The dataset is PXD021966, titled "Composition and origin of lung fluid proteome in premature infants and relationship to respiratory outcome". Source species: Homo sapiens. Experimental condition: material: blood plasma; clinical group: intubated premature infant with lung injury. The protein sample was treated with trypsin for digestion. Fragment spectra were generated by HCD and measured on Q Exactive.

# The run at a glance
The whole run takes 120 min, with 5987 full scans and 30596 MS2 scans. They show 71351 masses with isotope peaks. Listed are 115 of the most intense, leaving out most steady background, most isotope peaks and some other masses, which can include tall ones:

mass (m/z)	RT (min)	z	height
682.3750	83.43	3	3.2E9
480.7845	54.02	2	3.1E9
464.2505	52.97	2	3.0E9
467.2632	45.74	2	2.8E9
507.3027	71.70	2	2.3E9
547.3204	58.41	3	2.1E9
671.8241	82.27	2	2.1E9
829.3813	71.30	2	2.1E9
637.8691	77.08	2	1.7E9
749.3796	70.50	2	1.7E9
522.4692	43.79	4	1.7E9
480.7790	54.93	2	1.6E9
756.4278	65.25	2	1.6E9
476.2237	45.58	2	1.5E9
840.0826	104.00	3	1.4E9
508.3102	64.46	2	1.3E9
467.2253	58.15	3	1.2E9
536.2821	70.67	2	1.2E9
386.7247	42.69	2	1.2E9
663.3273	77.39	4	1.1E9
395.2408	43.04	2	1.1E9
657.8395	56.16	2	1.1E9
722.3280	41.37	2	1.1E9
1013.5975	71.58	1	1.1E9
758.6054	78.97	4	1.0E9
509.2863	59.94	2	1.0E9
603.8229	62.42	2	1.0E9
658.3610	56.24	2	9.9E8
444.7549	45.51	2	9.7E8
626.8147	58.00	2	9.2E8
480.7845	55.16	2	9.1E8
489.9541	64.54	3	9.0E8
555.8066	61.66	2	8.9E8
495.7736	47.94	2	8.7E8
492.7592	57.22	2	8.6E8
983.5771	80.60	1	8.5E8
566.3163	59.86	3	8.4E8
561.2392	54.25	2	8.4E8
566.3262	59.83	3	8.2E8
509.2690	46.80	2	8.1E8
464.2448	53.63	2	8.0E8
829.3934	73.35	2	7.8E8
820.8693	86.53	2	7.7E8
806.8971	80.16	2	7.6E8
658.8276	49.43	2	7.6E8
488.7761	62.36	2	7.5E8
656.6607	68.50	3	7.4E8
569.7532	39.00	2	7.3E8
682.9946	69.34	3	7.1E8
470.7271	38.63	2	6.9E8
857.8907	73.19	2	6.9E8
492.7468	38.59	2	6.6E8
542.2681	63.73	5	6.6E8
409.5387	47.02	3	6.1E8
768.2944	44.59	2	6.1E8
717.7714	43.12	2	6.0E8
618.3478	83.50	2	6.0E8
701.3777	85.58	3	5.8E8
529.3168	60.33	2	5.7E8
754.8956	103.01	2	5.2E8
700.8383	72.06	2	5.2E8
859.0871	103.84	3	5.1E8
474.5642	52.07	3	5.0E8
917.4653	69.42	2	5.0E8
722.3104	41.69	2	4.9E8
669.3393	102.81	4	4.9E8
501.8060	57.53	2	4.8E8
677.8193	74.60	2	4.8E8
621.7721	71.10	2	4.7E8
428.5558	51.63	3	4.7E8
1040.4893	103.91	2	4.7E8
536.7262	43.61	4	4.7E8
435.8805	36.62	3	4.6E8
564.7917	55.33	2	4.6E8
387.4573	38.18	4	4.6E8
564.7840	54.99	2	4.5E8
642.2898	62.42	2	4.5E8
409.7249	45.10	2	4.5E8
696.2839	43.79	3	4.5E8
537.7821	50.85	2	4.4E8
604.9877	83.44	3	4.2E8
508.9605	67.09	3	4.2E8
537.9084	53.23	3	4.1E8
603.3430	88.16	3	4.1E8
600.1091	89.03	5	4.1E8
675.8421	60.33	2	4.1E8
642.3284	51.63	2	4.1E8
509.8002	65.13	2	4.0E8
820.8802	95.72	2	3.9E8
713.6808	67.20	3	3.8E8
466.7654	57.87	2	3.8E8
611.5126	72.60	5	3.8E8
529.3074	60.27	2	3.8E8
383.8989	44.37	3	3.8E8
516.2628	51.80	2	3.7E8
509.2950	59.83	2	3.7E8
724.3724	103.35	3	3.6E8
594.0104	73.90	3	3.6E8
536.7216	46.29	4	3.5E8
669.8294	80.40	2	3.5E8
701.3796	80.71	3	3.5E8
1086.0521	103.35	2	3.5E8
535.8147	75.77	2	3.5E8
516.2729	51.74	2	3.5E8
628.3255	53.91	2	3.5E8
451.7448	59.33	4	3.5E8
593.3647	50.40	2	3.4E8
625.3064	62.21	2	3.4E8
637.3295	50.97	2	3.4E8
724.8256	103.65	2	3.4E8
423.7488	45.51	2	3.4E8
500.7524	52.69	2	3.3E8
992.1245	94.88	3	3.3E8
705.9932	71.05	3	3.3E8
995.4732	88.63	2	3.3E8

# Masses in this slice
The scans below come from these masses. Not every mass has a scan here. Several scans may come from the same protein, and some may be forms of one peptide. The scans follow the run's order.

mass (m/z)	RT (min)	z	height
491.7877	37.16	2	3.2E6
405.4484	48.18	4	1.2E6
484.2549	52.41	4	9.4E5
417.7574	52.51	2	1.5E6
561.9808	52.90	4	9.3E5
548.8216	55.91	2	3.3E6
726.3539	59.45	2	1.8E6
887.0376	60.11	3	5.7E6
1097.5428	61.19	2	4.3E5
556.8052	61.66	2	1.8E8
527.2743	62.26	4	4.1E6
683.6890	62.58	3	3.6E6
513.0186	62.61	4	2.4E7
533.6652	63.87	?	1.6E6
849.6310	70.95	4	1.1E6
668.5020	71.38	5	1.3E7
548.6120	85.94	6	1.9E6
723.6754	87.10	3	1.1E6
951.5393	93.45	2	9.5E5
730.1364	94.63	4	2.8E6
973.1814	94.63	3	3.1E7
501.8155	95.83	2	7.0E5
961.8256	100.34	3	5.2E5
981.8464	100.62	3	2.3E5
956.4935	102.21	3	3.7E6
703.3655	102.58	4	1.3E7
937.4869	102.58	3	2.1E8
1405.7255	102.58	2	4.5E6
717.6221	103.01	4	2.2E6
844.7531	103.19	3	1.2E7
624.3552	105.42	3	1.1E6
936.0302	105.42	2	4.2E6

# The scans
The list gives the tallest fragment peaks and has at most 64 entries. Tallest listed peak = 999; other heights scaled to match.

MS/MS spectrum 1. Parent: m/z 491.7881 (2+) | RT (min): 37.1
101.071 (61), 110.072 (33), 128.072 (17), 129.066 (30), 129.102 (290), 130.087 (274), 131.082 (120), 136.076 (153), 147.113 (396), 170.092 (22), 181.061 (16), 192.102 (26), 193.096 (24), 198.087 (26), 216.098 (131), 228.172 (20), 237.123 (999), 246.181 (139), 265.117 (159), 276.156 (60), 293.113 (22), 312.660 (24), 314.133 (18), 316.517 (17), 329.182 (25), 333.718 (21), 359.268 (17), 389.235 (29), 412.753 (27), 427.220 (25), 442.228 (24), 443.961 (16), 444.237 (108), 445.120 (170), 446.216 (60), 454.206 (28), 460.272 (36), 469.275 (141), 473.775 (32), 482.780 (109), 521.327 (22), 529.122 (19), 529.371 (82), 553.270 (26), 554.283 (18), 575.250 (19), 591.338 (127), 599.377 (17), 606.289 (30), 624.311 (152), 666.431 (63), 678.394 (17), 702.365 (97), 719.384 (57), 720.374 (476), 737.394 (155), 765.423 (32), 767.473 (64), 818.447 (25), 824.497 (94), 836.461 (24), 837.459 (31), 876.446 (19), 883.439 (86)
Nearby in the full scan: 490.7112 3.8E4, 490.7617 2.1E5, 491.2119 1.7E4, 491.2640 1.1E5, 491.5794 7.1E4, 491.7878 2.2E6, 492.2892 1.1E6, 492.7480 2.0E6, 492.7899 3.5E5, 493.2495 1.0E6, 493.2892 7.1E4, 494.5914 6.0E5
What it could be: {"[Carbamidomethyl]-TGTHGLLVK": "85%"}
Marked peaks: 147.11 is y1, 246.18 is y2, 359.27 is y3, 529.37 is y5, 666.43 is y6, 333.72 is y6^2, 767.47 is y7, 824.50 is y8, 412.75 is y8^2, 216.10 is b2, 454.21 is b4, 624.31 is b6, 312.66 is b6^2, 737.39 is b7, 836.46 is b8, 129.10 is y1-18, 130.09 is y1-17, 228.17 is y2-18, 198.09 is b2-18, 719.38 is b7-18, 818.45 is b8-18, 131.08 is a1, 482.78 is parent-18^2, 110.07 is imm H

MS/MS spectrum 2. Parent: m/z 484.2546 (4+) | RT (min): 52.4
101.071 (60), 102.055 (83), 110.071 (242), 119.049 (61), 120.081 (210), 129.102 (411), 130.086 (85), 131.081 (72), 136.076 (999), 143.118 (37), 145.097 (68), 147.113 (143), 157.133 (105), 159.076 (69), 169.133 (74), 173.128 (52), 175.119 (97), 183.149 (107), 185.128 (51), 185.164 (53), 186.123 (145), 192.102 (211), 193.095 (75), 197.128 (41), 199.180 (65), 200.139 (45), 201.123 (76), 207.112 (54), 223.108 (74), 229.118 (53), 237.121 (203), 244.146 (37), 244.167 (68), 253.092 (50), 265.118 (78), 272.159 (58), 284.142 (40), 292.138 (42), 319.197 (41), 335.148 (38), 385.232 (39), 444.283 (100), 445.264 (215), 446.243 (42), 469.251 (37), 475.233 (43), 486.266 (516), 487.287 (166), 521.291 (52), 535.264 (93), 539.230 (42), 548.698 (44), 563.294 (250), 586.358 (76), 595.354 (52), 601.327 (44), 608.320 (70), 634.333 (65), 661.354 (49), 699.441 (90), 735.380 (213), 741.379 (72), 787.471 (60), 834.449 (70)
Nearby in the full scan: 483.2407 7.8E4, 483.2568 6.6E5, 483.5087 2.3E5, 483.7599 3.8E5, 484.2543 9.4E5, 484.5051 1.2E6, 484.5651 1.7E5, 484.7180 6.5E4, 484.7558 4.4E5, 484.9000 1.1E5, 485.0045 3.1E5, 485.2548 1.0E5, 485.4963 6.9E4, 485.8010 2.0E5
What it could be: {"YTYGKPVPGHVTVSIC[Carbamidomethyl]R": "99%"}
Marked peaks: 175.12 is y1, 335.15 is y2, 535.26 is y4, 634.33 is y5, 735.38 is y6, 834.45 is y7, 563.29 is y10^2, 661.35 is y12^2, 265.12 is b2, 237.12 is a2, 169.13 is internal PV-28, 173.13 is internal VT-28, 186.12 is internal GK, 197.13 is internal PV, 201.12 is internal VT, 292.14 is internal PGH, 110.07 is imm H, 136.08 is imm Y

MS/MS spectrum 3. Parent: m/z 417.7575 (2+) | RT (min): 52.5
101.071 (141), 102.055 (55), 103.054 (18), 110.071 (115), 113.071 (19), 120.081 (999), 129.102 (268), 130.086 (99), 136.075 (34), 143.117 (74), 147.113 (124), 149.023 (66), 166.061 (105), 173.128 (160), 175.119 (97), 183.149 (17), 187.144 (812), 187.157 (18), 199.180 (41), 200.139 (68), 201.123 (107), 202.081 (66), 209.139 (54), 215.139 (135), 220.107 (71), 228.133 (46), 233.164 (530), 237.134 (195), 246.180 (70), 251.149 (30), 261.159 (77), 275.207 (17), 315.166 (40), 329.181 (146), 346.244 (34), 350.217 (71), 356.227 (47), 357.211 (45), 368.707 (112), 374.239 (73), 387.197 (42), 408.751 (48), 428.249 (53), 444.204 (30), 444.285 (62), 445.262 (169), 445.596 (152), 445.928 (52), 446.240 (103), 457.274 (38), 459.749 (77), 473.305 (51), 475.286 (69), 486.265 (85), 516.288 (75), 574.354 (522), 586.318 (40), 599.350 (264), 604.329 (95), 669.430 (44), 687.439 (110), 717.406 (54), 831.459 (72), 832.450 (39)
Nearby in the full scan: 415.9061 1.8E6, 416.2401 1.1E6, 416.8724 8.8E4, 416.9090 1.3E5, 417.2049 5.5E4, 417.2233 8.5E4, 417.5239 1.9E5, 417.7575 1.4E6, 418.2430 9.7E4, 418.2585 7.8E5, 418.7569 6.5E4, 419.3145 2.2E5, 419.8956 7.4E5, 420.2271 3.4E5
What it could be: {"FLTVQVK": "99%"}
Marked peaks: 147.11 is y1, 246.18 is y2, 374.24 is y3, 473.31 is y4, 574.35 is y5, 687.44 is y6, 261.16 is b2, 129.10 is y1-18, 130.09 is y1-17, 356.23 is y3-18, 357.21 is y3-17, 669.43 is y6-18, 233.16 is a2, 408.75 is parent-18^2, 329.18 is internal TVQ, 428.25 is internal TVQV, 101.07 is imm Q, 120.08 is imm F

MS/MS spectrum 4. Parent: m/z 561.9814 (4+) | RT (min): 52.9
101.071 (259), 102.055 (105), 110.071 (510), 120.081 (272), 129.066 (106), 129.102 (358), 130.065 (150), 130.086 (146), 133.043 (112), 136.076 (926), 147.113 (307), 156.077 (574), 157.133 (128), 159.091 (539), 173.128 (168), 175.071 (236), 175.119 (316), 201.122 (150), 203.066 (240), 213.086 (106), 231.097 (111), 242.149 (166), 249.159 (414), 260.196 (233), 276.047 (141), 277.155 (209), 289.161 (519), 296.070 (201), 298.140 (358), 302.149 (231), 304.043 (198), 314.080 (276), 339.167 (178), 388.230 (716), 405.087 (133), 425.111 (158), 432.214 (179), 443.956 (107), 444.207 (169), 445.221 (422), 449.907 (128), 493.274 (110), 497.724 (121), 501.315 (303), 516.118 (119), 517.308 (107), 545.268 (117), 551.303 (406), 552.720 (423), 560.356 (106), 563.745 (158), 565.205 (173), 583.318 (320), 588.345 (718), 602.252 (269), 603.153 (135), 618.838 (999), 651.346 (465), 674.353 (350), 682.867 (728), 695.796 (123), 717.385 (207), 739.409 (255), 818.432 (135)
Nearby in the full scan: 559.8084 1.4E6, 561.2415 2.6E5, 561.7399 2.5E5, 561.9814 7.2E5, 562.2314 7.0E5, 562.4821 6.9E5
What it could be: {"SPC[Carbamidomethyl]YGYQWVSEEHEEAHH": "60%"}
Marked peaks: 156.08 is y1, 552.72 is y9^2, 602.25 is y10^2, 565.21 is b5, 101.07 is imm Q, 102.06 is imm E, 110.07 is imm H, 133.04 is imm C(cam), 136.08 is imm Y, 159.09 is imm W

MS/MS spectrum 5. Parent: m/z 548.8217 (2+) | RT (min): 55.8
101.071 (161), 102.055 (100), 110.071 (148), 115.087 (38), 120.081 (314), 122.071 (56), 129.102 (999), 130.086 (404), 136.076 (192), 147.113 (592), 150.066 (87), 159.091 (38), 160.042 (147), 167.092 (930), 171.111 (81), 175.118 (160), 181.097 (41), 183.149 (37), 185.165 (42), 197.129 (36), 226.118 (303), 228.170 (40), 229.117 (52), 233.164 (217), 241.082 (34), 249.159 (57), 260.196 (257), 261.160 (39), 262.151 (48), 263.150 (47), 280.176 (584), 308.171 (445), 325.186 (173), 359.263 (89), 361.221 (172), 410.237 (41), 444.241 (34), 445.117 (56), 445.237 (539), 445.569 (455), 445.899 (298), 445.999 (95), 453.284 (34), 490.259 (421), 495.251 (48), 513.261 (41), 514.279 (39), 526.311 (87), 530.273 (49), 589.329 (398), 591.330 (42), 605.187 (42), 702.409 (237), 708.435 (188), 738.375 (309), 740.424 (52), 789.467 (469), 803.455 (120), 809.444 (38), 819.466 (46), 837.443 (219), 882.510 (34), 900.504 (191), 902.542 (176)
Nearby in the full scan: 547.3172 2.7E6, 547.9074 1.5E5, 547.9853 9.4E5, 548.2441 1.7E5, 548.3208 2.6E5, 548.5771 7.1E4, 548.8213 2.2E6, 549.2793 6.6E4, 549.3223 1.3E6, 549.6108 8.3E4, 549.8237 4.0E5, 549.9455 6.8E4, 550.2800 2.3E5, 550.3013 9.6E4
What it could be: {"H[Carbamidomethyl]ITSLEVIK": "70%", "[Carbamidomethyl]-HITSLEVIK": "20%"}
Localization is not certain.
Marked peaks for the leading candidate: 147.11 is y1, 260.20 is y2, 359.26 is y3, 789.47 is y7, 902.54 is y8, 308.17 is b2, 738.38 is b6, 837.44 is b7, 129.10 is y1-18, 130.09 is y1-17, 591.33 is b5-18, 167.09 is a1, 280.18 is a2, 809.44 is a7, 102.06 is imm E, 110.07 is imm H

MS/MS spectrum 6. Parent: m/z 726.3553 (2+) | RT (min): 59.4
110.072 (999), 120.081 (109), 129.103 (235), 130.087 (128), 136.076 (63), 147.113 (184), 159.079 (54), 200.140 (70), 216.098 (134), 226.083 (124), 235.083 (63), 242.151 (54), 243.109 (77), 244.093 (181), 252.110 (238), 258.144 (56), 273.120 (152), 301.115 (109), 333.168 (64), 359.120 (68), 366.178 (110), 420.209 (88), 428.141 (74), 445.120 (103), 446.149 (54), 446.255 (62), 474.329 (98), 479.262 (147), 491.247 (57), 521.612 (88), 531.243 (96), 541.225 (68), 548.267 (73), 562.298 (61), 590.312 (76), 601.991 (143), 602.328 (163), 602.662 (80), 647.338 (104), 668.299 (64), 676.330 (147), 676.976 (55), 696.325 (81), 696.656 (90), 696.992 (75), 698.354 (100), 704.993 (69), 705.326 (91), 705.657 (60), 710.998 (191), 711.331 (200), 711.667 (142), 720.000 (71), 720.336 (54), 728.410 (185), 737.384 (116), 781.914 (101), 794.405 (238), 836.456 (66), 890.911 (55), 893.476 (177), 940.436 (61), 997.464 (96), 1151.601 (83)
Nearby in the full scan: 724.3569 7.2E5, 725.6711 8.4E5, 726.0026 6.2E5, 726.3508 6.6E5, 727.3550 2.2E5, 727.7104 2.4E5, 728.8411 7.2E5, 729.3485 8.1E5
What it could be: {"NEDSLVFVQTD[Carbamidomethyl]K": "75%"}
Marked peaks: 147.11 is y1, 420.21 is y3, 548.27 is y4, 647.34 is y5, 794.41 is y6, 893.48 is y7, 244.09 is b2, 359.12 is b3, 446.15 is b4, 129.10 is y1-18, 130.09 is y1-17, 531.24 is y4-17, 226.08 is b2-18, 428.14 is b4-18, 541.23 is b5-18, 216.10 is a2, 120.08 is imm F

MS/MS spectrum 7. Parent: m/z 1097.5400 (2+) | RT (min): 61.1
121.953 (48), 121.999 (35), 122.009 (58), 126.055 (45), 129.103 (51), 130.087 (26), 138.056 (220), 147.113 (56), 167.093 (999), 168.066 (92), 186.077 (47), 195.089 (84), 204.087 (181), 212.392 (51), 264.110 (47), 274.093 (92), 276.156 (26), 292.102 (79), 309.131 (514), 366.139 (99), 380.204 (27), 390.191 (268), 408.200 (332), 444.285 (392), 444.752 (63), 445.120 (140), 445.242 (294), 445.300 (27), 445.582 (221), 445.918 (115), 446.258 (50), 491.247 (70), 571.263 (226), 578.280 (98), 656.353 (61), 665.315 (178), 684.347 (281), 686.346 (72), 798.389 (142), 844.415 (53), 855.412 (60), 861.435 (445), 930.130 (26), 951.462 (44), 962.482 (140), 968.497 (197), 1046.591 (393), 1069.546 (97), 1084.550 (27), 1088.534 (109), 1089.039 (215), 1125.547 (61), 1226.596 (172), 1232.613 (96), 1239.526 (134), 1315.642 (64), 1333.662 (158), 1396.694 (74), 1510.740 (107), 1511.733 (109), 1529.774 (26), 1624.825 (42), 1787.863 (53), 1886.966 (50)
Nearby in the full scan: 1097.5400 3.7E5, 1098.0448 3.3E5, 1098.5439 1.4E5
What it could be: {"H[Carbamidomethyl]NVYINGITYTPVSSTNEK": "70%", "[Carbamidomethyl]-HNVYINGITYTPVSSTNEK": "15%"}
Localization is not certain.
Marked peaks for the leading candidate: 147.11 is y1, 276.16 is y2, 491.25 is y4, 578.28 is y5, 665.32 is y6, 861.44 is y8, 962.48 is y9, 1125.55 is y10, 1226.60 is y11, 1396.69 is y13, 1510.74 is y14, 309.13 is b2, 408.20 is b3, 571.26 is b4, 684.35 is b5, 798.39 is b6, 855.41 is b7, 968.50 is b8, 1069.55 is b9, 1232.61 is b10, 1333.66 is b11, 1529.77 is b13, 129.10 is y1-18, 130.09 is y1-17, 844.42 is y8-17, 292.10 is b2-17, 951.46 is b8-17, 1315.64 is b11-18, 1787.86 is b16-17, 167.09 is a1, 380.20 is a3, 656.35 is a5, 1088.53 is parent-18^2, 1089.04 is parent-17^2, 1511.73 is y14 iso1

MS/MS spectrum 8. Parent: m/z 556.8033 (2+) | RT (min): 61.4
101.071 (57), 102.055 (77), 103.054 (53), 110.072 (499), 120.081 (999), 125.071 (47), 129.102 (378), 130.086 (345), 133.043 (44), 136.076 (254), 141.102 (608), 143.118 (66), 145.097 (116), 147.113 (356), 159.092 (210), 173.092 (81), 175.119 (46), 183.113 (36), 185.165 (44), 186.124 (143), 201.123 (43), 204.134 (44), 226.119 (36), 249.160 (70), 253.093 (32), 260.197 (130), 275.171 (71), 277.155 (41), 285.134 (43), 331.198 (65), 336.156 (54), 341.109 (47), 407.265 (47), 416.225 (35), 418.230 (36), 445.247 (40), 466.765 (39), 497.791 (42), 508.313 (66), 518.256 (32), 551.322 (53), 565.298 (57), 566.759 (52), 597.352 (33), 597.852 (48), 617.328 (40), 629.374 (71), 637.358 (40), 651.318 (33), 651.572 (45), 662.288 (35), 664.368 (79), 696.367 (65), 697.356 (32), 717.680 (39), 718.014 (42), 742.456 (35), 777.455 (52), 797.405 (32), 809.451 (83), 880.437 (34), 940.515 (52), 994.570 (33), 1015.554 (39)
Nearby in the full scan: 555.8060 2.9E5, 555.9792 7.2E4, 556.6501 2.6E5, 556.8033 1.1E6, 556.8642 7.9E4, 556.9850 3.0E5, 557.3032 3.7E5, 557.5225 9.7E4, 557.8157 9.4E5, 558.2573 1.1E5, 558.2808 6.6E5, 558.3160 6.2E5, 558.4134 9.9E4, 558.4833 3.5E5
What it could be: {"TAYLVFSPSK": "99%"}
Marked peaks: 147.11 is y1, 331.20 is y3, 418.23 is y4, 565.30 is y5, 664.37 is y6, 777.46 is y7, 940.52 is y8, 173.09 is b2, 336.16 is b3, 129.10 is y1-18, 130.09 is y1-17, 145.10 is a2, 120.08 is imm F, 136.08 is imm Y

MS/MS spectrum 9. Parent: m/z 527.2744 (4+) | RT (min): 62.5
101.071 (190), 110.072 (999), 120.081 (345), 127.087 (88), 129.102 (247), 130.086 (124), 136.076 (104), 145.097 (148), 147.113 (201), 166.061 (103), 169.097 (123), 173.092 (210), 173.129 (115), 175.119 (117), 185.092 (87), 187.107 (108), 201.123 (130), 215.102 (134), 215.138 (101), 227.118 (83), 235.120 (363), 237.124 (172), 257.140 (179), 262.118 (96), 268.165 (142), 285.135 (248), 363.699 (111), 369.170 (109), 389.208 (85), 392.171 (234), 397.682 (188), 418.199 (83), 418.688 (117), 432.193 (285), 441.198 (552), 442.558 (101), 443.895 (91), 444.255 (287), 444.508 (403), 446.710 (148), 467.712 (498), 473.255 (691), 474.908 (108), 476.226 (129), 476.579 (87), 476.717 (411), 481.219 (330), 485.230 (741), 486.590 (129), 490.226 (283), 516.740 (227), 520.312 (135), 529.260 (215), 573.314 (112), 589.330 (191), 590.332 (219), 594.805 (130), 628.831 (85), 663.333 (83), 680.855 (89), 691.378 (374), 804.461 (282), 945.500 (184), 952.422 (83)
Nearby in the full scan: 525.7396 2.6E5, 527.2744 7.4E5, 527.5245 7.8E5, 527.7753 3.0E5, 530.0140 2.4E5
What it could be: {"VDLSFSPSQSLPASH[Carbamidomethyl]AHLR": "20%", "VDLSFSPSQSLPASHAH[Carbamidomethyl]LR": "20%"}
Localization is not certain.
Marked peaks for the leading candidate: 175.12 is y1, 389.21 is y6^2, 945.50 is y8, 473.26 is y8^2, 573.31 is y10^2, 680.86 is y12^2, 486.59 is y13^3, 215.10 is b2, 628.83 is y11-17^2, 187.11 is a2, 101.07 is imm Q, 110.07 is imm H, 120.08 is imm F

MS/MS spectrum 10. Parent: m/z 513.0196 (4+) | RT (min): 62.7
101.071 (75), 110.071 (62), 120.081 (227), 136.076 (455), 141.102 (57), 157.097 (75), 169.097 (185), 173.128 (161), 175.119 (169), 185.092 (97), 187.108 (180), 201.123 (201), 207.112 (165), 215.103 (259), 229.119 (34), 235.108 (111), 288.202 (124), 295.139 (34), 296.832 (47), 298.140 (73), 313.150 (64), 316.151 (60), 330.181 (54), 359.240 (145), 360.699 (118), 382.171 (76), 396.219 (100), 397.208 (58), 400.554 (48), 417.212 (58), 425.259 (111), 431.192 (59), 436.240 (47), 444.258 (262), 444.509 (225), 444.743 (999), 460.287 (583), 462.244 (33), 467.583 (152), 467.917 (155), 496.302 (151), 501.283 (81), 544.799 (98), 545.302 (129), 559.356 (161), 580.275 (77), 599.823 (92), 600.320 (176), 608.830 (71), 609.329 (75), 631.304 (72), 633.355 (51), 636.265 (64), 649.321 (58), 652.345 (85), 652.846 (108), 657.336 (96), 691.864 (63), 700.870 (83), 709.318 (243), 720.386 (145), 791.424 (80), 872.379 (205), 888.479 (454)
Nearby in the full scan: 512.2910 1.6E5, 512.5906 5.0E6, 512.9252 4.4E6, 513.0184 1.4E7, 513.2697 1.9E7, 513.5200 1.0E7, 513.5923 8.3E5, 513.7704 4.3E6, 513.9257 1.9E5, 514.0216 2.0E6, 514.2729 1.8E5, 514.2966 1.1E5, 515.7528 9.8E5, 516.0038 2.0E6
What it could be: {"VDLSFSPSQSLPASHAHLR": "99%"}
Marked peaks: 175.12 is y1, 288.20 is y2, 425.26 is y3, 496.30 is y4, 633.36 is y5, 720.39 is y6, 360.70 is y6^2, 791.42 is y7, 396.22 is y7^2, 888.48 is y8, 444.74 is y8^2, 296.83 is y8^3, 501.28 is y9^2, 544.80 is y10^2, 608.83 is y11^2, 652.35 is y12^2, 700.87 is y13^2, 467.58 is y13^3, 215.10 is b2, 649.32 is b6, 599.82 is y11-18^2, 600.32 is y11-17^2, 691.86 is y13-18^2, 397.21 is b4-18, 631.30 is b6-18, 187.11 is a2, 141.10 is internal PA-28, 157.10 is internal SP-28, 169.10 is internal PA, 173.13 is internal LS-28, 185.09 is internal SP, 201.12 is internal LS, 207.11 is internal SF-28, 229.12 is internal DL, 235.11 is internal SF, 295.14 is internal PSQ-18, 298.14 is internal DLS-18, 313.15 is internal PSQ, 316.15 is internal DLS, 101.07 is imm Q, 110.07 is imm H, 120.08 is imm F, 467.92 is y13^3 iso1, 545.30 is y10^2 iso1, 609.33 is y11^2 iso1, 652.85 is y12^2 iso1

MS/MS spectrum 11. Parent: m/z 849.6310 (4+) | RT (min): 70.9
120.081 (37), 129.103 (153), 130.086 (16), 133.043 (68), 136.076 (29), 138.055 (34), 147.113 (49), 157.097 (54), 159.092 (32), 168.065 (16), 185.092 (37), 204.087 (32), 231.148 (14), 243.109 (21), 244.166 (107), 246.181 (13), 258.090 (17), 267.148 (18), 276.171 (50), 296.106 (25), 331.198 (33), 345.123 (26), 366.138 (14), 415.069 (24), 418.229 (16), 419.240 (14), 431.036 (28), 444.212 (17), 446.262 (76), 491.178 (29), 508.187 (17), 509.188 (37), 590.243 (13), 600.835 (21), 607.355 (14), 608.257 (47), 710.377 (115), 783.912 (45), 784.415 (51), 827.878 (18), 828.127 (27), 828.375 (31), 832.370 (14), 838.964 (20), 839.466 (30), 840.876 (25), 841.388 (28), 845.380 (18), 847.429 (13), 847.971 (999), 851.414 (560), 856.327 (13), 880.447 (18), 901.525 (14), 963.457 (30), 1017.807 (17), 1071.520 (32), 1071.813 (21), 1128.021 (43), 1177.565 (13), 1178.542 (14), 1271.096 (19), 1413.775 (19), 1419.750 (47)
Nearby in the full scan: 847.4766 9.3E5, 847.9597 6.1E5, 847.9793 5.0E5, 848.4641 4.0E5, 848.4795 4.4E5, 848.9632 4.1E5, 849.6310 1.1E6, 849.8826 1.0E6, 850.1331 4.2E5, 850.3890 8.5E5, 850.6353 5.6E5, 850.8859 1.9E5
What it could be: {"SPC[Carbamidomethyl]YGYQWVSEEHEEAHH[Carbamidomethyl]TAYLVFSPSK": "10%", "SPC[Carbamidomethyl]YGYQWVSEEHEEAH[Carbamidomethyl]HTAYLVFSPSK": "10%", "SPC[Carbamidomethyl]YGYQWVSEEH[Carbamidomethyl]EEAHHTAYLVFSPSK": "10%"}
Localization is not certain.
Marked peaks for the leading candidate: 147.11 is y1, 331.20 is y3, 418.23 is y4, 1128.02 is y19^2, 1177.57 is y20^2, 963.46 is y24^3, 1017.81 is y25^3, 827.88 is y27^4, 185.09 is b2, 345.12 is b3, 508.19 is b4, 856.33 is b7, 129.10 is y1-18, 130.09 is y1-17, 157.10 is a2, 845.38 is parent-17^4, 120.08 is imm F, 133.04 is imm C(cam), 136.08 is imm Y, 159.09 is imm W, 828.13 is y27^4 iso1, 828.38 is y27^4 iso2

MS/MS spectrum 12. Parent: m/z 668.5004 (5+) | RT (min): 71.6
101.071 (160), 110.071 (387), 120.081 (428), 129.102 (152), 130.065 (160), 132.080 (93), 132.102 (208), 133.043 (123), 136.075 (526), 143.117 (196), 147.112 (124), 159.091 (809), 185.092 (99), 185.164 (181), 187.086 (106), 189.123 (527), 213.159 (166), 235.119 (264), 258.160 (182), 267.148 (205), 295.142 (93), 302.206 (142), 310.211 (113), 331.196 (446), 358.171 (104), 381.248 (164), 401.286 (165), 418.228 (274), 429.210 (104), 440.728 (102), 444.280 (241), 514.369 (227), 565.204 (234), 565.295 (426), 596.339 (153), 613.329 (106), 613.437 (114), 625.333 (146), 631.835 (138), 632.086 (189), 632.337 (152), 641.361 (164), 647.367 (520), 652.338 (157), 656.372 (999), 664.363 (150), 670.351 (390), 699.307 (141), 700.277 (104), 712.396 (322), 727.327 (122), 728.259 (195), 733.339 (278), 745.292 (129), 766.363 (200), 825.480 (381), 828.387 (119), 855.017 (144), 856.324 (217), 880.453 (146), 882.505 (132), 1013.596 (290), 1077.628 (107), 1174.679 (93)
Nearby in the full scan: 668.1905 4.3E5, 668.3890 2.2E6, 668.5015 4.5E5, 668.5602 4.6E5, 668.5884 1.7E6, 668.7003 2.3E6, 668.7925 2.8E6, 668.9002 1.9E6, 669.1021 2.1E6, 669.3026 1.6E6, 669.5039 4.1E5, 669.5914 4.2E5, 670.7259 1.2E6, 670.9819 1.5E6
Relative to scan 8, this peptide measures about 2225.87 Da heavier. Shared peaks include scan 8's y1, y3, y4, y5 and y6.
What it could be: {"SPC[Carbamidomethyl]YGYQWVSEEHEEAHHTAYLVFSPSK": "90%"}
Marked peaks: 147.11 is y1, 331.20 is y3, 418.23 is y4, 565.30 is y5, 664.36 is y6, 625.33 is y11^2, 733.34 is y19^3, 766.36 is y20^3, 828.39 is y21^3, 185.09 is b2, 565.20 is b5, 856.32 is b7, 129.10 is y1-18, 101.07 is imm Q, 110.07 is imm H, 120.08 is imm F, 133.04 is imm C(cam), 136.08 is imm Y, 159.09 is imm W

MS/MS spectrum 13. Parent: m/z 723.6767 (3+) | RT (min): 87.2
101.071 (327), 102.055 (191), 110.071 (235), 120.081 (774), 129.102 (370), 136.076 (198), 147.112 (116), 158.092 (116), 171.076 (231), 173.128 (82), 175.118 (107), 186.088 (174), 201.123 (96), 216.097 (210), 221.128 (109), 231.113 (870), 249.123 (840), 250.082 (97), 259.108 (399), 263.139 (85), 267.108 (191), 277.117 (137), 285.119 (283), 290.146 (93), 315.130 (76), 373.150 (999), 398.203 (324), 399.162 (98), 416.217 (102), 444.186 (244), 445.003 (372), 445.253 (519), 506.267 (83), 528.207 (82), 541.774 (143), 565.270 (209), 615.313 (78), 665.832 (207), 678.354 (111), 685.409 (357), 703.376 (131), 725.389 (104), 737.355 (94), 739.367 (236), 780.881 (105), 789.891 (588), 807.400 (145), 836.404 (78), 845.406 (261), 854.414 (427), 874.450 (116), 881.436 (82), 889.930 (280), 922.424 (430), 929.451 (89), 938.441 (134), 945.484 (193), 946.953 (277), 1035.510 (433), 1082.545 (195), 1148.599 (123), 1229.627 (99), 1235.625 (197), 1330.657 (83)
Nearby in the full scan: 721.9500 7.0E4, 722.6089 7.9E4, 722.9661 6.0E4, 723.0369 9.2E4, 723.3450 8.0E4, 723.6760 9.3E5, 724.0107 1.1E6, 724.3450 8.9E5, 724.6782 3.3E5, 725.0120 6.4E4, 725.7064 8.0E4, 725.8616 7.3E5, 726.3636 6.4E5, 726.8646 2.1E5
What it could be: {"TVSTSSTSGN[Deamidated]DFEETKAHIR with an M+1 precursor": "20%", "TVSTSSTSGNDFEETKAHIR with an M+2 precursor": "10%"}
The extra dalton could be deamidation or an isotope peak.
Marked peaks for the leading candidate: 175.12 is y1, 201.12 is b2, 158.09 is y1-17, 173.13 is a2, 102.06 is imm E, 110.07 is imm H, 120.08 is imm F

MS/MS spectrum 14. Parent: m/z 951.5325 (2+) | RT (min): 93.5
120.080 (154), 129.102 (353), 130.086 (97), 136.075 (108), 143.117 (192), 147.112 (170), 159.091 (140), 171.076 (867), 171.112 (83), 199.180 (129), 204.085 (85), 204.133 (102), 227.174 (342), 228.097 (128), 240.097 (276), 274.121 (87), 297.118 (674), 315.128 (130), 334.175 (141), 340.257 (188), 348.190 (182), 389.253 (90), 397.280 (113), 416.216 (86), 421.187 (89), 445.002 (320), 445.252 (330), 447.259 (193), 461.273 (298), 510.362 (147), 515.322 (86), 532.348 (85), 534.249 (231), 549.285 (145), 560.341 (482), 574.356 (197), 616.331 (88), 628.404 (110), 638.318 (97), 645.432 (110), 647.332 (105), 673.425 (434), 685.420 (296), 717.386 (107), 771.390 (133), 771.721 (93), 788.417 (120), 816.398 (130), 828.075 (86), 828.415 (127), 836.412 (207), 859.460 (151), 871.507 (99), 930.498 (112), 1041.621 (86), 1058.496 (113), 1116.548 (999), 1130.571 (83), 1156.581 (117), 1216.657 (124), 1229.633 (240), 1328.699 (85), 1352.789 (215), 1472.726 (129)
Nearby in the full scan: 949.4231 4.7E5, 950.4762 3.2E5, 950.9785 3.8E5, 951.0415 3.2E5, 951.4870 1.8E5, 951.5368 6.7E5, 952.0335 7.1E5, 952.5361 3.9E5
What it could be: {"LLIYAVLPTGDVIGD[Carbamidomethyl]SAK": "70%"}
Marked peaks: 147.11 is y1, 534.25 is y5, 647.33 is y6, 1116.55 is y11, 1229.63 is y12, 1328.70 is y13, 227.17 is b2, 340.26 is b3, 574.36 is b5, 673.43 is b6, 1041.62 is b10, 129.10 is y1-18, 130.09 is y1-17, 199.18 is a2, 645.43 is a6, 334.18 is internal YAV, 348.19 is internal IYA, 447.26 is internal IYAV, 461.27 is internal LIYA, 136.08 is imm Y

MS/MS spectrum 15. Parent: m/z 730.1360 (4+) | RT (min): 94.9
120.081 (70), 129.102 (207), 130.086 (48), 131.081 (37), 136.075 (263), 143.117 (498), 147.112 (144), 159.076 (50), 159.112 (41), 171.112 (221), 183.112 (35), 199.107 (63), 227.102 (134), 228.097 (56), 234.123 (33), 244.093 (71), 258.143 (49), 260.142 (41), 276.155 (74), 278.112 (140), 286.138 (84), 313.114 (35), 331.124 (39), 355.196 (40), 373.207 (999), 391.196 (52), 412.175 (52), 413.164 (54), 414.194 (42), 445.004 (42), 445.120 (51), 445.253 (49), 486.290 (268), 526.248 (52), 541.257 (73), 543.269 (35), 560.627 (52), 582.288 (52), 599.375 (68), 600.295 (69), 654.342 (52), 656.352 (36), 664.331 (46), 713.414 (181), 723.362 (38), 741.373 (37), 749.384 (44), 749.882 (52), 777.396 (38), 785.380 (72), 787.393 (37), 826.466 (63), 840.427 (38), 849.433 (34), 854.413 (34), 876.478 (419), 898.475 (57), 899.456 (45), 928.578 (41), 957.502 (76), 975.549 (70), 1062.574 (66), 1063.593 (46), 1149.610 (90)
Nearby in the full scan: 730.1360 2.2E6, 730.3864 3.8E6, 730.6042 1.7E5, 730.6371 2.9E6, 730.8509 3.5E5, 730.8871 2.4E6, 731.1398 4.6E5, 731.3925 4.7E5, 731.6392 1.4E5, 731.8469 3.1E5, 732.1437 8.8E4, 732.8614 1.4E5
What it could be: {"AVDQSVLLMKPDAELSASSVYNLLPEK": "99%"}
Marked peaks: 147.11 is y1, 276.16 is y2, 373.21 is y3, 486.29 is y4, 599.38 is y5, 713.41 is y6, 876.48 is y7, 975.55 is y8, 1062.57 is y9, 1149.61 is y10, 654.34 is y12^2, 171.11 is b2, 286.14 is b3, 414.19 is b4, 600.30 is b6, 826.47 is b8, 957.50 is b9, 749.38 is b14^2, 849.43 is b16^2, 129.10 is y1-18, 130.09 is y1-17, 355.20 is y3-18, 582.29 is b6-18, 840.43 is b16-18^2, 143.12 is a2, 258.14 is a3, 131.08 is internal SA-28, 159.08 is internal SA, 199.11 is internal PE-28, 227.10 is internal PE, 244.09 is internal DQ, 260.14 is internal MK, 278.11 is internal YN, 313.11 is internal DQS-18, 331.12 is internal DQS, 391.20 is internal YNL, 413.16 is internal PDAE, 526.25 is internal PDAEL, 136.08 is imm Y, 749.88 is b14^2 iso1

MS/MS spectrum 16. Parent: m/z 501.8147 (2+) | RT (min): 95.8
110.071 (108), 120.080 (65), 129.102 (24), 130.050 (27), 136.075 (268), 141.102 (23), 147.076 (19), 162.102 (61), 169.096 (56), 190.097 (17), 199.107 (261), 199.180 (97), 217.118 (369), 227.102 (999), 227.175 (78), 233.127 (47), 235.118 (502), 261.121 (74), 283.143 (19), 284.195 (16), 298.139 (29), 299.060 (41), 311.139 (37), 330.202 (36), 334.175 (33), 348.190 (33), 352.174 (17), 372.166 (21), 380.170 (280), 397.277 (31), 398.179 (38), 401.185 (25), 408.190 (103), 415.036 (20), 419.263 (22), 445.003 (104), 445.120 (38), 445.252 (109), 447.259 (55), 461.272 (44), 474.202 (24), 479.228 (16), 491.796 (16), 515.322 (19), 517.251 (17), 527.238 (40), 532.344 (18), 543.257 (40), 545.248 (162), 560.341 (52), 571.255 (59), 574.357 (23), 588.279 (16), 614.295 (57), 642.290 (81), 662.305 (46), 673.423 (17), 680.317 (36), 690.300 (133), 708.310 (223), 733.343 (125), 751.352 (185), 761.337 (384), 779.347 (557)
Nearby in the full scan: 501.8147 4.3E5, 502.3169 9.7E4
What it could be: {"LLIYAVLPT": "55%"}
Marked peaks: 217.12 is y2, 330.20 is y3, 227.18 is b2, 574.36 is b5, 673.42 is b6, 199.11 is y2-18, 199.18 is a2, 136.08 is imm Y

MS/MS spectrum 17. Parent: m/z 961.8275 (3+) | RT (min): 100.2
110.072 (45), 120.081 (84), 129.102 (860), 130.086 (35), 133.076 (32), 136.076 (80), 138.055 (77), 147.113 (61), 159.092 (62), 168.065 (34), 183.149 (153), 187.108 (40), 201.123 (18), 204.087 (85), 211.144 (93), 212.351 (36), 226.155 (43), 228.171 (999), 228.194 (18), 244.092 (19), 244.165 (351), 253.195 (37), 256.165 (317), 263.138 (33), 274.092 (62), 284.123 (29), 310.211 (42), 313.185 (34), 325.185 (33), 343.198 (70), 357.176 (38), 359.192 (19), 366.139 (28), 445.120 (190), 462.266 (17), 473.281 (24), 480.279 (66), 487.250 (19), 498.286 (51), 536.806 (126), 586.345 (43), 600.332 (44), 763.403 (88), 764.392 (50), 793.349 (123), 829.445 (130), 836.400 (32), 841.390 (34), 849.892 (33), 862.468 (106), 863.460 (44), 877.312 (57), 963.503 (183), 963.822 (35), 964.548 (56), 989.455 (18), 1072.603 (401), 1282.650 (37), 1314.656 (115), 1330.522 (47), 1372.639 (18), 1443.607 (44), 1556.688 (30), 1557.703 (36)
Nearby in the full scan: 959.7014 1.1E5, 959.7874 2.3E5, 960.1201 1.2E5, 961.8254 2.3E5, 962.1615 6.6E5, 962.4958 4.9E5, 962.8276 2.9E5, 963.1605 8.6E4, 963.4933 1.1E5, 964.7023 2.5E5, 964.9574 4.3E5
What it could be: {"[Carbamidomethyl]-VVSM[Oxidation]DENFHPLNELIPLVYIQDPK": "70%"}
Marked peaks: 147.11 is y1, 244.17 is y2, 359.19 is y3, 487.25 is y4, 600.33 is y5, 763.40 is y6, 862.47 is y7, 1072.60 is y9, 536.81 is y9^2, 1314.66 is y22^2, 256.17 is b2, 343.20 is b3, 793.35 is b13^2, 849.89 is b14^2, 130.09 is y1-17, 226.16 is y2-18, 1282.65 is y22-64^2, 325.19 is b3-18, 129.10 is a1, 228.17 is a2, 183.15 is internal PL-28, 187.11 is internal VS, 211.14 is internal PL, 244.09 is internal EN, 263.14 is internal VY, 310.21 is internal PLV, 357.18 is internal LNE, 110.07 is imm H, 120.08 is imm F, 136.08 is imm Y

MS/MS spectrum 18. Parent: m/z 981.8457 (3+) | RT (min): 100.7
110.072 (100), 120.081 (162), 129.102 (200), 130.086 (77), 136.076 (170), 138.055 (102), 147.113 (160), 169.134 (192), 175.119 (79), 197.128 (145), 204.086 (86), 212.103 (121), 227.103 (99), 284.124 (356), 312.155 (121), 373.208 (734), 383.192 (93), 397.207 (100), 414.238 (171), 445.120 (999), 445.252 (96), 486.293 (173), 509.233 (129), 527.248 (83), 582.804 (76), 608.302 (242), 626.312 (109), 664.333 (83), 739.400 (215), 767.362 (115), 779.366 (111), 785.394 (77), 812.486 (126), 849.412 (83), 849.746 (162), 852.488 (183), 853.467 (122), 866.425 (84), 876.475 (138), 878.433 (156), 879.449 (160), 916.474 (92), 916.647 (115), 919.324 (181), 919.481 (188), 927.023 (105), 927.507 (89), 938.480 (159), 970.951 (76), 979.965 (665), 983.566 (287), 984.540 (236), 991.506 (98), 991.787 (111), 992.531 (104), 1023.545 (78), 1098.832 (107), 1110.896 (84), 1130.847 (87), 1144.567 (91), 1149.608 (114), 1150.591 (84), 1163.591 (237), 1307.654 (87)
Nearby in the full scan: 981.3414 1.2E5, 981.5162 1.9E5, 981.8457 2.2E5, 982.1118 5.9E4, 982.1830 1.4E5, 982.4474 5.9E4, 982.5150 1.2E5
What it could be: {"[Delta:H(2)C(2)]-AVDQSVLLMKPDAELSASSVYNLLPEK": "40%"}
Marked peaks: 147.11 is y1, 373.21 is y3, 486.29 is y4, 876.48 is y7, 1149.61 is y10, 916.47 is y25^3, 197.13 is b2, 312.16 is b3, 527.25 is b5, 626.31 is b6, 739.40 is b7, 852.49 is b8, 129.10 is y1-18, 130.09 is y1-17, 509.23 is b5-18, 608.30 is b6-18, 169.13 is a2, 284.12 is internal PDA, 136.08 is imm Y

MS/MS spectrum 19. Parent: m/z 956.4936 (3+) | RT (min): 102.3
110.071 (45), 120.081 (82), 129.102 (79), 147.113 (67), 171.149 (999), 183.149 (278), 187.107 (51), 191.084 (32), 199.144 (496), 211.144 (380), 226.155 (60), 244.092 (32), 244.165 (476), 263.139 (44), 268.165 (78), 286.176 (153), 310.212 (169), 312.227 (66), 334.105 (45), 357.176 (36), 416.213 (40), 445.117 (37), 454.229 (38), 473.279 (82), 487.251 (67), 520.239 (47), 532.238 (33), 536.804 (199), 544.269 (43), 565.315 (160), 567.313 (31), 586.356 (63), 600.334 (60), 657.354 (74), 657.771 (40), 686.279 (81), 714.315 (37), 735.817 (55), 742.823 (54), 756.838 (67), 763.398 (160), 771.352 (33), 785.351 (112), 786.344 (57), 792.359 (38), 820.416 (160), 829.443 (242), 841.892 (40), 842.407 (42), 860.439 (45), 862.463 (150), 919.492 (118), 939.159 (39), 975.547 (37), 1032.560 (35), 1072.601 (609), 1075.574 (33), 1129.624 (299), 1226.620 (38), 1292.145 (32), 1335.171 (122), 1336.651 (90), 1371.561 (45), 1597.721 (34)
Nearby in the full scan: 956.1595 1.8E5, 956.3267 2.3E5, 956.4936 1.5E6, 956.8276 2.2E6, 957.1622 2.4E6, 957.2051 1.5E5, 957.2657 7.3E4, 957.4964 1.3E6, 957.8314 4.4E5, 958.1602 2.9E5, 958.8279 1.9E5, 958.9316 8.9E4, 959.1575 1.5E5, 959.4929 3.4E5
What it could be: {"VVSMDENFH[Carbamidomethyl]PLNELIPLVYIQDPK": "35%", "VVSMDE[Carbamidomethyl]NFHPLNELIPLVYIQDPK": "25%", "VVSMDENFHPLNE[Carbamidomethyl]LIPLVYIQDPK": "10%"}
Localization is not certain.
Marked peaks for the leading candidate: 147.11 is y1, 244.17 is y2, 487.25 is y4, 600.33 is y5, 763.40 is y6, 862.46 is y7, 975.55 is y8, 1072.60 is y9, 536.80 is y9^2, 1335.17 is y22^2, 199.14 is b2, 286.18 is b3, 532.24 is b5, 785.35 is b13^2, 841.89 is b14^2, 129.10 is y1-18, 226.16 is y2-18, 268.17 is b3-18, 171.15 is a2, 183.15 is internal PL-28, 187.11 is internal VS, 211.14 is internal PL, 244.09 is internal EN, 263.14 is internal VY, 310.21 is internal PLV, 334.11 is internal SMD, 357.18 is internal LNE, 454.23 is internal PLNE, 520.24 is internal YIQD, 567.31 is internal PLNEL, 586.36 is internal PLVYI, 110.07 is imm H, 120.08 is imm F

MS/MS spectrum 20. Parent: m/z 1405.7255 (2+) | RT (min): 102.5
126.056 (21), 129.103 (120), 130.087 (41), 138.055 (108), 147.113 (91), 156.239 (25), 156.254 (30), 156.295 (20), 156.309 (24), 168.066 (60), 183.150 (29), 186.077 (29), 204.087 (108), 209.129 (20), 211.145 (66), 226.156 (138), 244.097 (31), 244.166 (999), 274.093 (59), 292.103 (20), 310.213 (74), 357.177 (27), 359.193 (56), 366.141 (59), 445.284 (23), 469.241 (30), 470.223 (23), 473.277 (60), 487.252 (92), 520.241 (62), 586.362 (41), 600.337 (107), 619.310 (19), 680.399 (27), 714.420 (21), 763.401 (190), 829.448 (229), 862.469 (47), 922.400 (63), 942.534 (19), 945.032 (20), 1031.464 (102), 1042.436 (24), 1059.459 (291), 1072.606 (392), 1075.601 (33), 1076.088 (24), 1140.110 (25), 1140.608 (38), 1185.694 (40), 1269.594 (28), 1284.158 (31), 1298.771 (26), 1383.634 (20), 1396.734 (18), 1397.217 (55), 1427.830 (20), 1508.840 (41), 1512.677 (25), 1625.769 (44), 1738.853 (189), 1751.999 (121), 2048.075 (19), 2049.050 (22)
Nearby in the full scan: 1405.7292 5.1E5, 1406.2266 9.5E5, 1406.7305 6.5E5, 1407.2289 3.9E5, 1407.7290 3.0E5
What it could be: {"VVSMDENFHPLNELIPLVYIQDPK": "99%"}
Marked peaks: 147.11 is y1, 244.17 is y2, 359.19 is y3, 487.25 is y4, 600.34 is y5, 763.40 is y6, 862.47 is y7, 1072.61 is y9, 1185.69 is y10, 1298.77 is y11, 1427.83 is y12, 1752.00 is y15, 945.03 is y16^2, 1140.11 is y19^2, 922.40 is b8, 1059.46 is b9, 1269.59 is b11, 1383.63 is b12, 1512.68 is b13, 1625.77 is b14, 1738.85 is b15, 2048.08 is b18, 1284.16 is b22^2, 129.10 is y1-18, 130.09 is y1-17, 226.16 is y2-18, 469.24 is y4-18, 470.22 is y4-17, 1042.44 is b9-17, 1031.46 is a9, 1396.73 is parent-18^2, 1397.22 is parent-17^2, 183.15 is internal PL-28, 211.15 is internal PL, 310.21 is internal PLV, 357.18 is internal LNE, 473.28 is internal PLVY, 520.24 is internal YIQD, 586.36 is internal PLVYI, 680.40 is internal PLNELI, 714.42 is internal PLVYIQ, 1140.61 is y19^2 iso1

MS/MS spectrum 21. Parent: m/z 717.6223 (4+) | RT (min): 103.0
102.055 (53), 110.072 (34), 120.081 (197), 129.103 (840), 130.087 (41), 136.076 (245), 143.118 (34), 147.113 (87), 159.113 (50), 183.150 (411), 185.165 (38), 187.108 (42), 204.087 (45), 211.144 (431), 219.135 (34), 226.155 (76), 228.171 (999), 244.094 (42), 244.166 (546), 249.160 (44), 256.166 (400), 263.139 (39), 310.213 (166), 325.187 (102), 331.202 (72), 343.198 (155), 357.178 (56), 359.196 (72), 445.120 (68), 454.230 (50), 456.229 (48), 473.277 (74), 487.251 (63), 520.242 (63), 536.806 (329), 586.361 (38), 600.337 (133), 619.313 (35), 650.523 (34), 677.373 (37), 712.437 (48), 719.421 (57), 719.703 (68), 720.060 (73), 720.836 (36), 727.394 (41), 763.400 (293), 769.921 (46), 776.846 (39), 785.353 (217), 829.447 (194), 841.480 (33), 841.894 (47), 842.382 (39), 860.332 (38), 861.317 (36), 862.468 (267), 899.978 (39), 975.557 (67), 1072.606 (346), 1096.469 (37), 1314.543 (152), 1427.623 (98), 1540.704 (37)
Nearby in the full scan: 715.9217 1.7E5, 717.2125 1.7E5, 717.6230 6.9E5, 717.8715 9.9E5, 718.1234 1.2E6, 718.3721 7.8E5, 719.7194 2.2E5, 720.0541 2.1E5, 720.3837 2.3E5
Relative to scan 20, this peptide measures about 57.02 Da heavier. The peaks in common include scan 20's y1, y2, y3, y4, y5, y6, y7 and y9.
What it could be: {"[Carbamidomethyl]-VVSMDENFHPLNELIPLVYIQDPK": "70%"}
Marked peaks: 147.11 is y1, 244.17 is y2, 359.20 is y3, 487.25 is y4, 600.34 is y5, 763.40 is y6, 862.47 is y7, 975.56 is y8, 1072.61 is y9, 536.81 is y9^2, 256.17 is b2, 343.20 is b3, 720.84 is b12^2, 785.35 is b13^2, 841.89 is b14^2, 130.09 is y1-17, 226.16 is y2-18, 325.19 is b3-18, 456.23 is b4-18, 776.85 is b13-17^2, 129.10 is a1, 228.17 is a2, 159.11 is internal VS-28, 183.15 is internal PL-28, 187.11 is internal VS, 211.14 is internal PL, 244.09 is internal EN, 263.14 is internal VY, 310.21 is internal PLV, 357.18 is internal LNE, 454.23 is internal PLNE, 473.28 is internal PLVY, 520.24 is internal YIQD, 586.36 is internal PLVYI, 102.06 is imm E, 110.07 is imm H, 120.08 is imm F, 136.08 is imm Y

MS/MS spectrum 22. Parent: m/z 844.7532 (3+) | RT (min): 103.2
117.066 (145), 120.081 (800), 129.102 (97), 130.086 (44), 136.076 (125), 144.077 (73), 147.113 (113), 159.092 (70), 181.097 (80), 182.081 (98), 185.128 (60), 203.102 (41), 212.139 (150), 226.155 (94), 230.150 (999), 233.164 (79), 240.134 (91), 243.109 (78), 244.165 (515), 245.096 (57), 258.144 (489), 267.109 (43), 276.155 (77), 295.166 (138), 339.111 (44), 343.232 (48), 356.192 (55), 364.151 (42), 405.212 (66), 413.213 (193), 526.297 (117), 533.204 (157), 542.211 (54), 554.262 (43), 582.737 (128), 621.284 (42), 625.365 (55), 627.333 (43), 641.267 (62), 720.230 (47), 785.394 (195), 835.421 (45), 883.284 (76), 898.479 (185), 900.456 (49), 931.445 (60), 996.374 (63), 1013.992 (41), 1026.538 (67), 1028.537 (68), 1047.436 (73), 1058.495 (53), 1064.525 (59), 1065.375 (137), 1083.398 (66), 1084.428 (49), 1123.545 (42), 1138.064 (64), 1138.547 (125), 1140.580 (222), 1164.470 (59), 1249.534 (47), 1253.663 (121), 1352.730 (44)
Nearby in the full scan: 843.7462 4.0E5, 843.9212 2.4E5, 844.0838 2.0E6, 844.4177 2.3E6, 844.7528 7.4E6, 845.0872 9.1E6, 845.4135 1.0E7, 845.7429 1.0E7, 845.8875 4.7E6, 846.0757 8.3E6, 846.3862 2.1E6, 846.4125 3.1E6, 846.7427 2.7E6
What it could be: {"[Carbamidomethyl]-SLFTDLEAENDVLHC[Carbamidomethyl]VAFAVPK": "35%"}
Marked peaks: 147.11 is y1, 244.17 is y2, 343.23 is y3, 1028.54 is y9, 835.42 is y15^2, 1013.99 is y18^2, 1064.53 is y19^2, 1138.06 is y20^2, 258.14 is b2, 405.21 is b3, 621.28 is b5, 129.10 is y1-18, 130.09 is y1-17, 226.16 is y2-18, 240.13 is b2-18, 117.07 is a1, 230.15 is a2, 364.15 is internal FTD, 120.08 is imm F

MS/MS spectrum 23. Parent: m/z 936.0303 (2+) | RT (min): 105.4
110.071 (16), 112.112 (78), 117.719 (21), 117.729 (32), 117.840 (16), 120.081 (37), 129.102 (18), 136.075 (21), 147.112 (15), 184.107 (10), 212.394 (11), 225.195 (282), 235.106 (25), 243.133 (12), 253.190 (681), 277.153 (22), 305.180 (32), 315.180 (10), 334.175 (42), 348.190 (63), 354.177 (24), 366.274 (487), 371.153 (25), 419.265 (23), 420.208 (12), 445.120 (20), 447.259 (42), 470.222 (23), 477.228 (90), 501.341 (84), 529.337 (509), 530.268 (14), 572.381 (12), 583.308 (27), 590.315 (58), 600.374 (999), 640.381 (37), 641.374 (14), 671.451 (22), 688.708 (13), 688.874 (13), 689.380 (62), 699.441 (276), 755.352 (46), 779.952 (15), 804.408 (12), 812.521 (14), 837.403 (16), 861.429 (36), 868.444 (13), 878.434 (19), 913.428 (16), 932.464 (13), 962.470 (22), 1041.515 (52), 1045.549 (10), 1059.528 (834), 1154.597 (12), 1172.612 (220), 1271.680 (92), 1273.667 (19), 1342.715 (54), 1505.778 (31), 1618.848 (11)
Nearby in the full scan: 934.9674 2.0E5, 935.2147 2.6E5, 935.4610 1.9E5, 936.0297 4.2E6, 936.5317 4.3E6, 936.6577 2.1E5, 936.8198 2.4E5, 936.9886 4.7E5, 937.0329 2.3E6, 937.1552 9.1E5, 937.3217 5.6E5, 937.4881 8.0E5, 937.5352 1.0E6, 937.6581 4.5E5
What it could be: {"[Delta:H(2)C(2)]-LLIYAVLPTGDVIGDSAK": "90%"}
Marked peaks: 147.11 is y1, 305.18 is y3, 420.21 is y4, 477.23 is y5, 590.32 is y6, 689.38 is y7, 804.41 is y8, 861.43 is y9, 962.47 is y10, 1059.53 is y11, 530.27 is y11^2, 1172.61 is y12, 1271.68 is y13, 1342.72 is y14, 1505.78 is y15, 253.19 is b2, 366.27 is b3, 529.34 is b4, 600.37 is b5, 699.44 is b6, 812.52 is b7, 129.10 is y1-18, 1041.52 is y11-18, 1154.60 is y12-18, 112.11 is a1, 225.20 is a2, 501.34 is a4, 572.38 is a5, 671.45 is a6, 235.11 is internal YA, 277.15 is internal IY, 334.18 is internal YAV, 348.19 is internal IYA, 371.15 is internal PTGD, 447.26 is internal IYAV, 470.22 is internal PTGDV, 583.31 is internal PTGDVI, 136.08 is imm Y

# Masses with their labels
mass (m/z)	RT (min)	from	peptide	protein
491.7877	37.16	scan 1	[Carbamidomethyl]-TGTHGLLVK	A2M
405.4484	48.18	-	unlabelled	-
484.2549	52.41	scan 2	YTYGKPVPGHVTVSIC[Carbamidomethyl]R	A2M
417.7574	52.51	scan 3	FLTVQVK	A2M
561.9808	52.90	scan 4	SPC[Carbamidomethyl]YGYQWVSEEHEEAHH (uncertain)	A2M, if the peptide is right
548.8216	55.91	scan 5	H[Carbamidomethyl]ITSLEVIK (site uncertain)	PF4V1 (or a close relative)
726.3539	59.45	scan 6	NEDSLVFVQTD[Carbamidomethyl]K (uncertain)	A2M, if the peptide is right
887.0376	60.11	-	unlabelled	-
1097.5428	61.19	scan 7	H[Carbamidomethyl]NVYINGITYTPVSSTNEK (site uncertain)	A2M
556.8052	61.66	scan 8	TAYLVFSPSK	A2M
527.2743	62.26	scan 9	VDLSFSPSQSLPASH[Carbamidomethyl]AHLR (only a guess)	A2M, if the peptide is right
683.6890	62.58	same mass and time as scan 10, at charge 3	VDLSFSPSQSLPASHAHLR	A2M
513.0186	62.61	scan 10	VDLSFSPSQSLPASHAHLR	A2M
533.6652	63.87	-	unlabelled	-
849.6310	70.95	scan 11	SPC[Carbamidomethyl]YGYQWVSEEHEEAHH[Carbamidomethyl]TAYLVFSPSK (only a guess)	A2M, if the peptide is right
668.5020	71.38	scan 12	SPC[Carbamidomethyl]YGYQWVSEEHEEAHHTAYLVFSPSK	A2M
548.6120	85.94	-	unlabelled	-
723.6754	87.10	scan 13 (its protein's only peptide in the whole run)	TVSTSSTSGN[Deamidated]DFEETKAHIR with an M+1 precursor (only a guess)	SHROOM3, if the peptide is right (rests on one peptide)
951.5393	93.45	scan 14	LLIYAVLPTGDVIGD[Carbamidomethyl]SAK (uncertain)	A2M, if the peptide is right
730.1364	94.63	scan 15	AVDQSVLLMKPDAELSASSVYNLLPEK	A2M
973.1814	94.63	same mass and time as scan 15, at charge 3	AVDQSVLLMKPDAELSASSVYNLLPEK	A2M
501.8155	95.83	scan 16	LLIYAVLPT (uncertain)	A2M, if the peptide is right
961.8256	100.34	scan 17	[Carbamidomethyl]-VVSM[Oxidation]DENFHPLNELIPLVYIQDPK (uncertain)	A2M, if the peptide is right
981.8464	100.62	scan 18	[Delta:H(2)C(2)]-AVDQSVLLMKPDAELSASSVYNLLPEK (only a guess)	A2M, if the peptide is right
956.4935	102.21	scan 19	VVSMDENFH[Carbamidomethyl]PLNELIPLVYIQDPK (only a guess)	A2M, if the peptide is right
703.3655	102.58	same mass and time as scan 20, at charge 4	VVSMDENFHPLNELIPLVYIQDPK	A2M
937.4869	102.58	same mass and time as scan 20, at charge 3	VVSMDENFHPLNELIPLVYIQDPK	A2M
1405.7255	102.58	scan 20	VVSMDENFHPLNELIPLVYIQDPK	A2M
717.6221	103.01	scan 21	[Carbamidomethyl]-VVSMDENFHPLNELIPLVYIQDPK (uncertain)	A2M, if the peptide is right
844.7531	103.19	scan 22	[Carbamidomethyl]-SLFTDLEAENDVLHC[Carbamidomethyl]VAFAVPK (only a guess)	A2M, if the peptide is right
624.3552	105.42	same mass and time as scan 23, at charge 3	[Delta:H(2)C(2)]-LLIYAVLPTGDVIGDSAK	A2M
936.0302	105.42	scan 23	[Delta:H(2)C(2)]-LLIYAVLPTGDVIGDSAK	A2M

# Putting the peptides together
- Scans 1, 2, 3, 7, 8, 10, 12, 15, 20 and 23: 10 peptides of Alpha-2-macroglobulin (A2M, P01023). These scans cover residues 102-108, 148-171, 254-270, 429-456, 508-516, 540-557, 568-586, 599-625 and 646-664 of its 1474 residues. Scans 4, 6, 9, 11, 14, 16, 17, 18, 19, 21 and 22 may belong here too.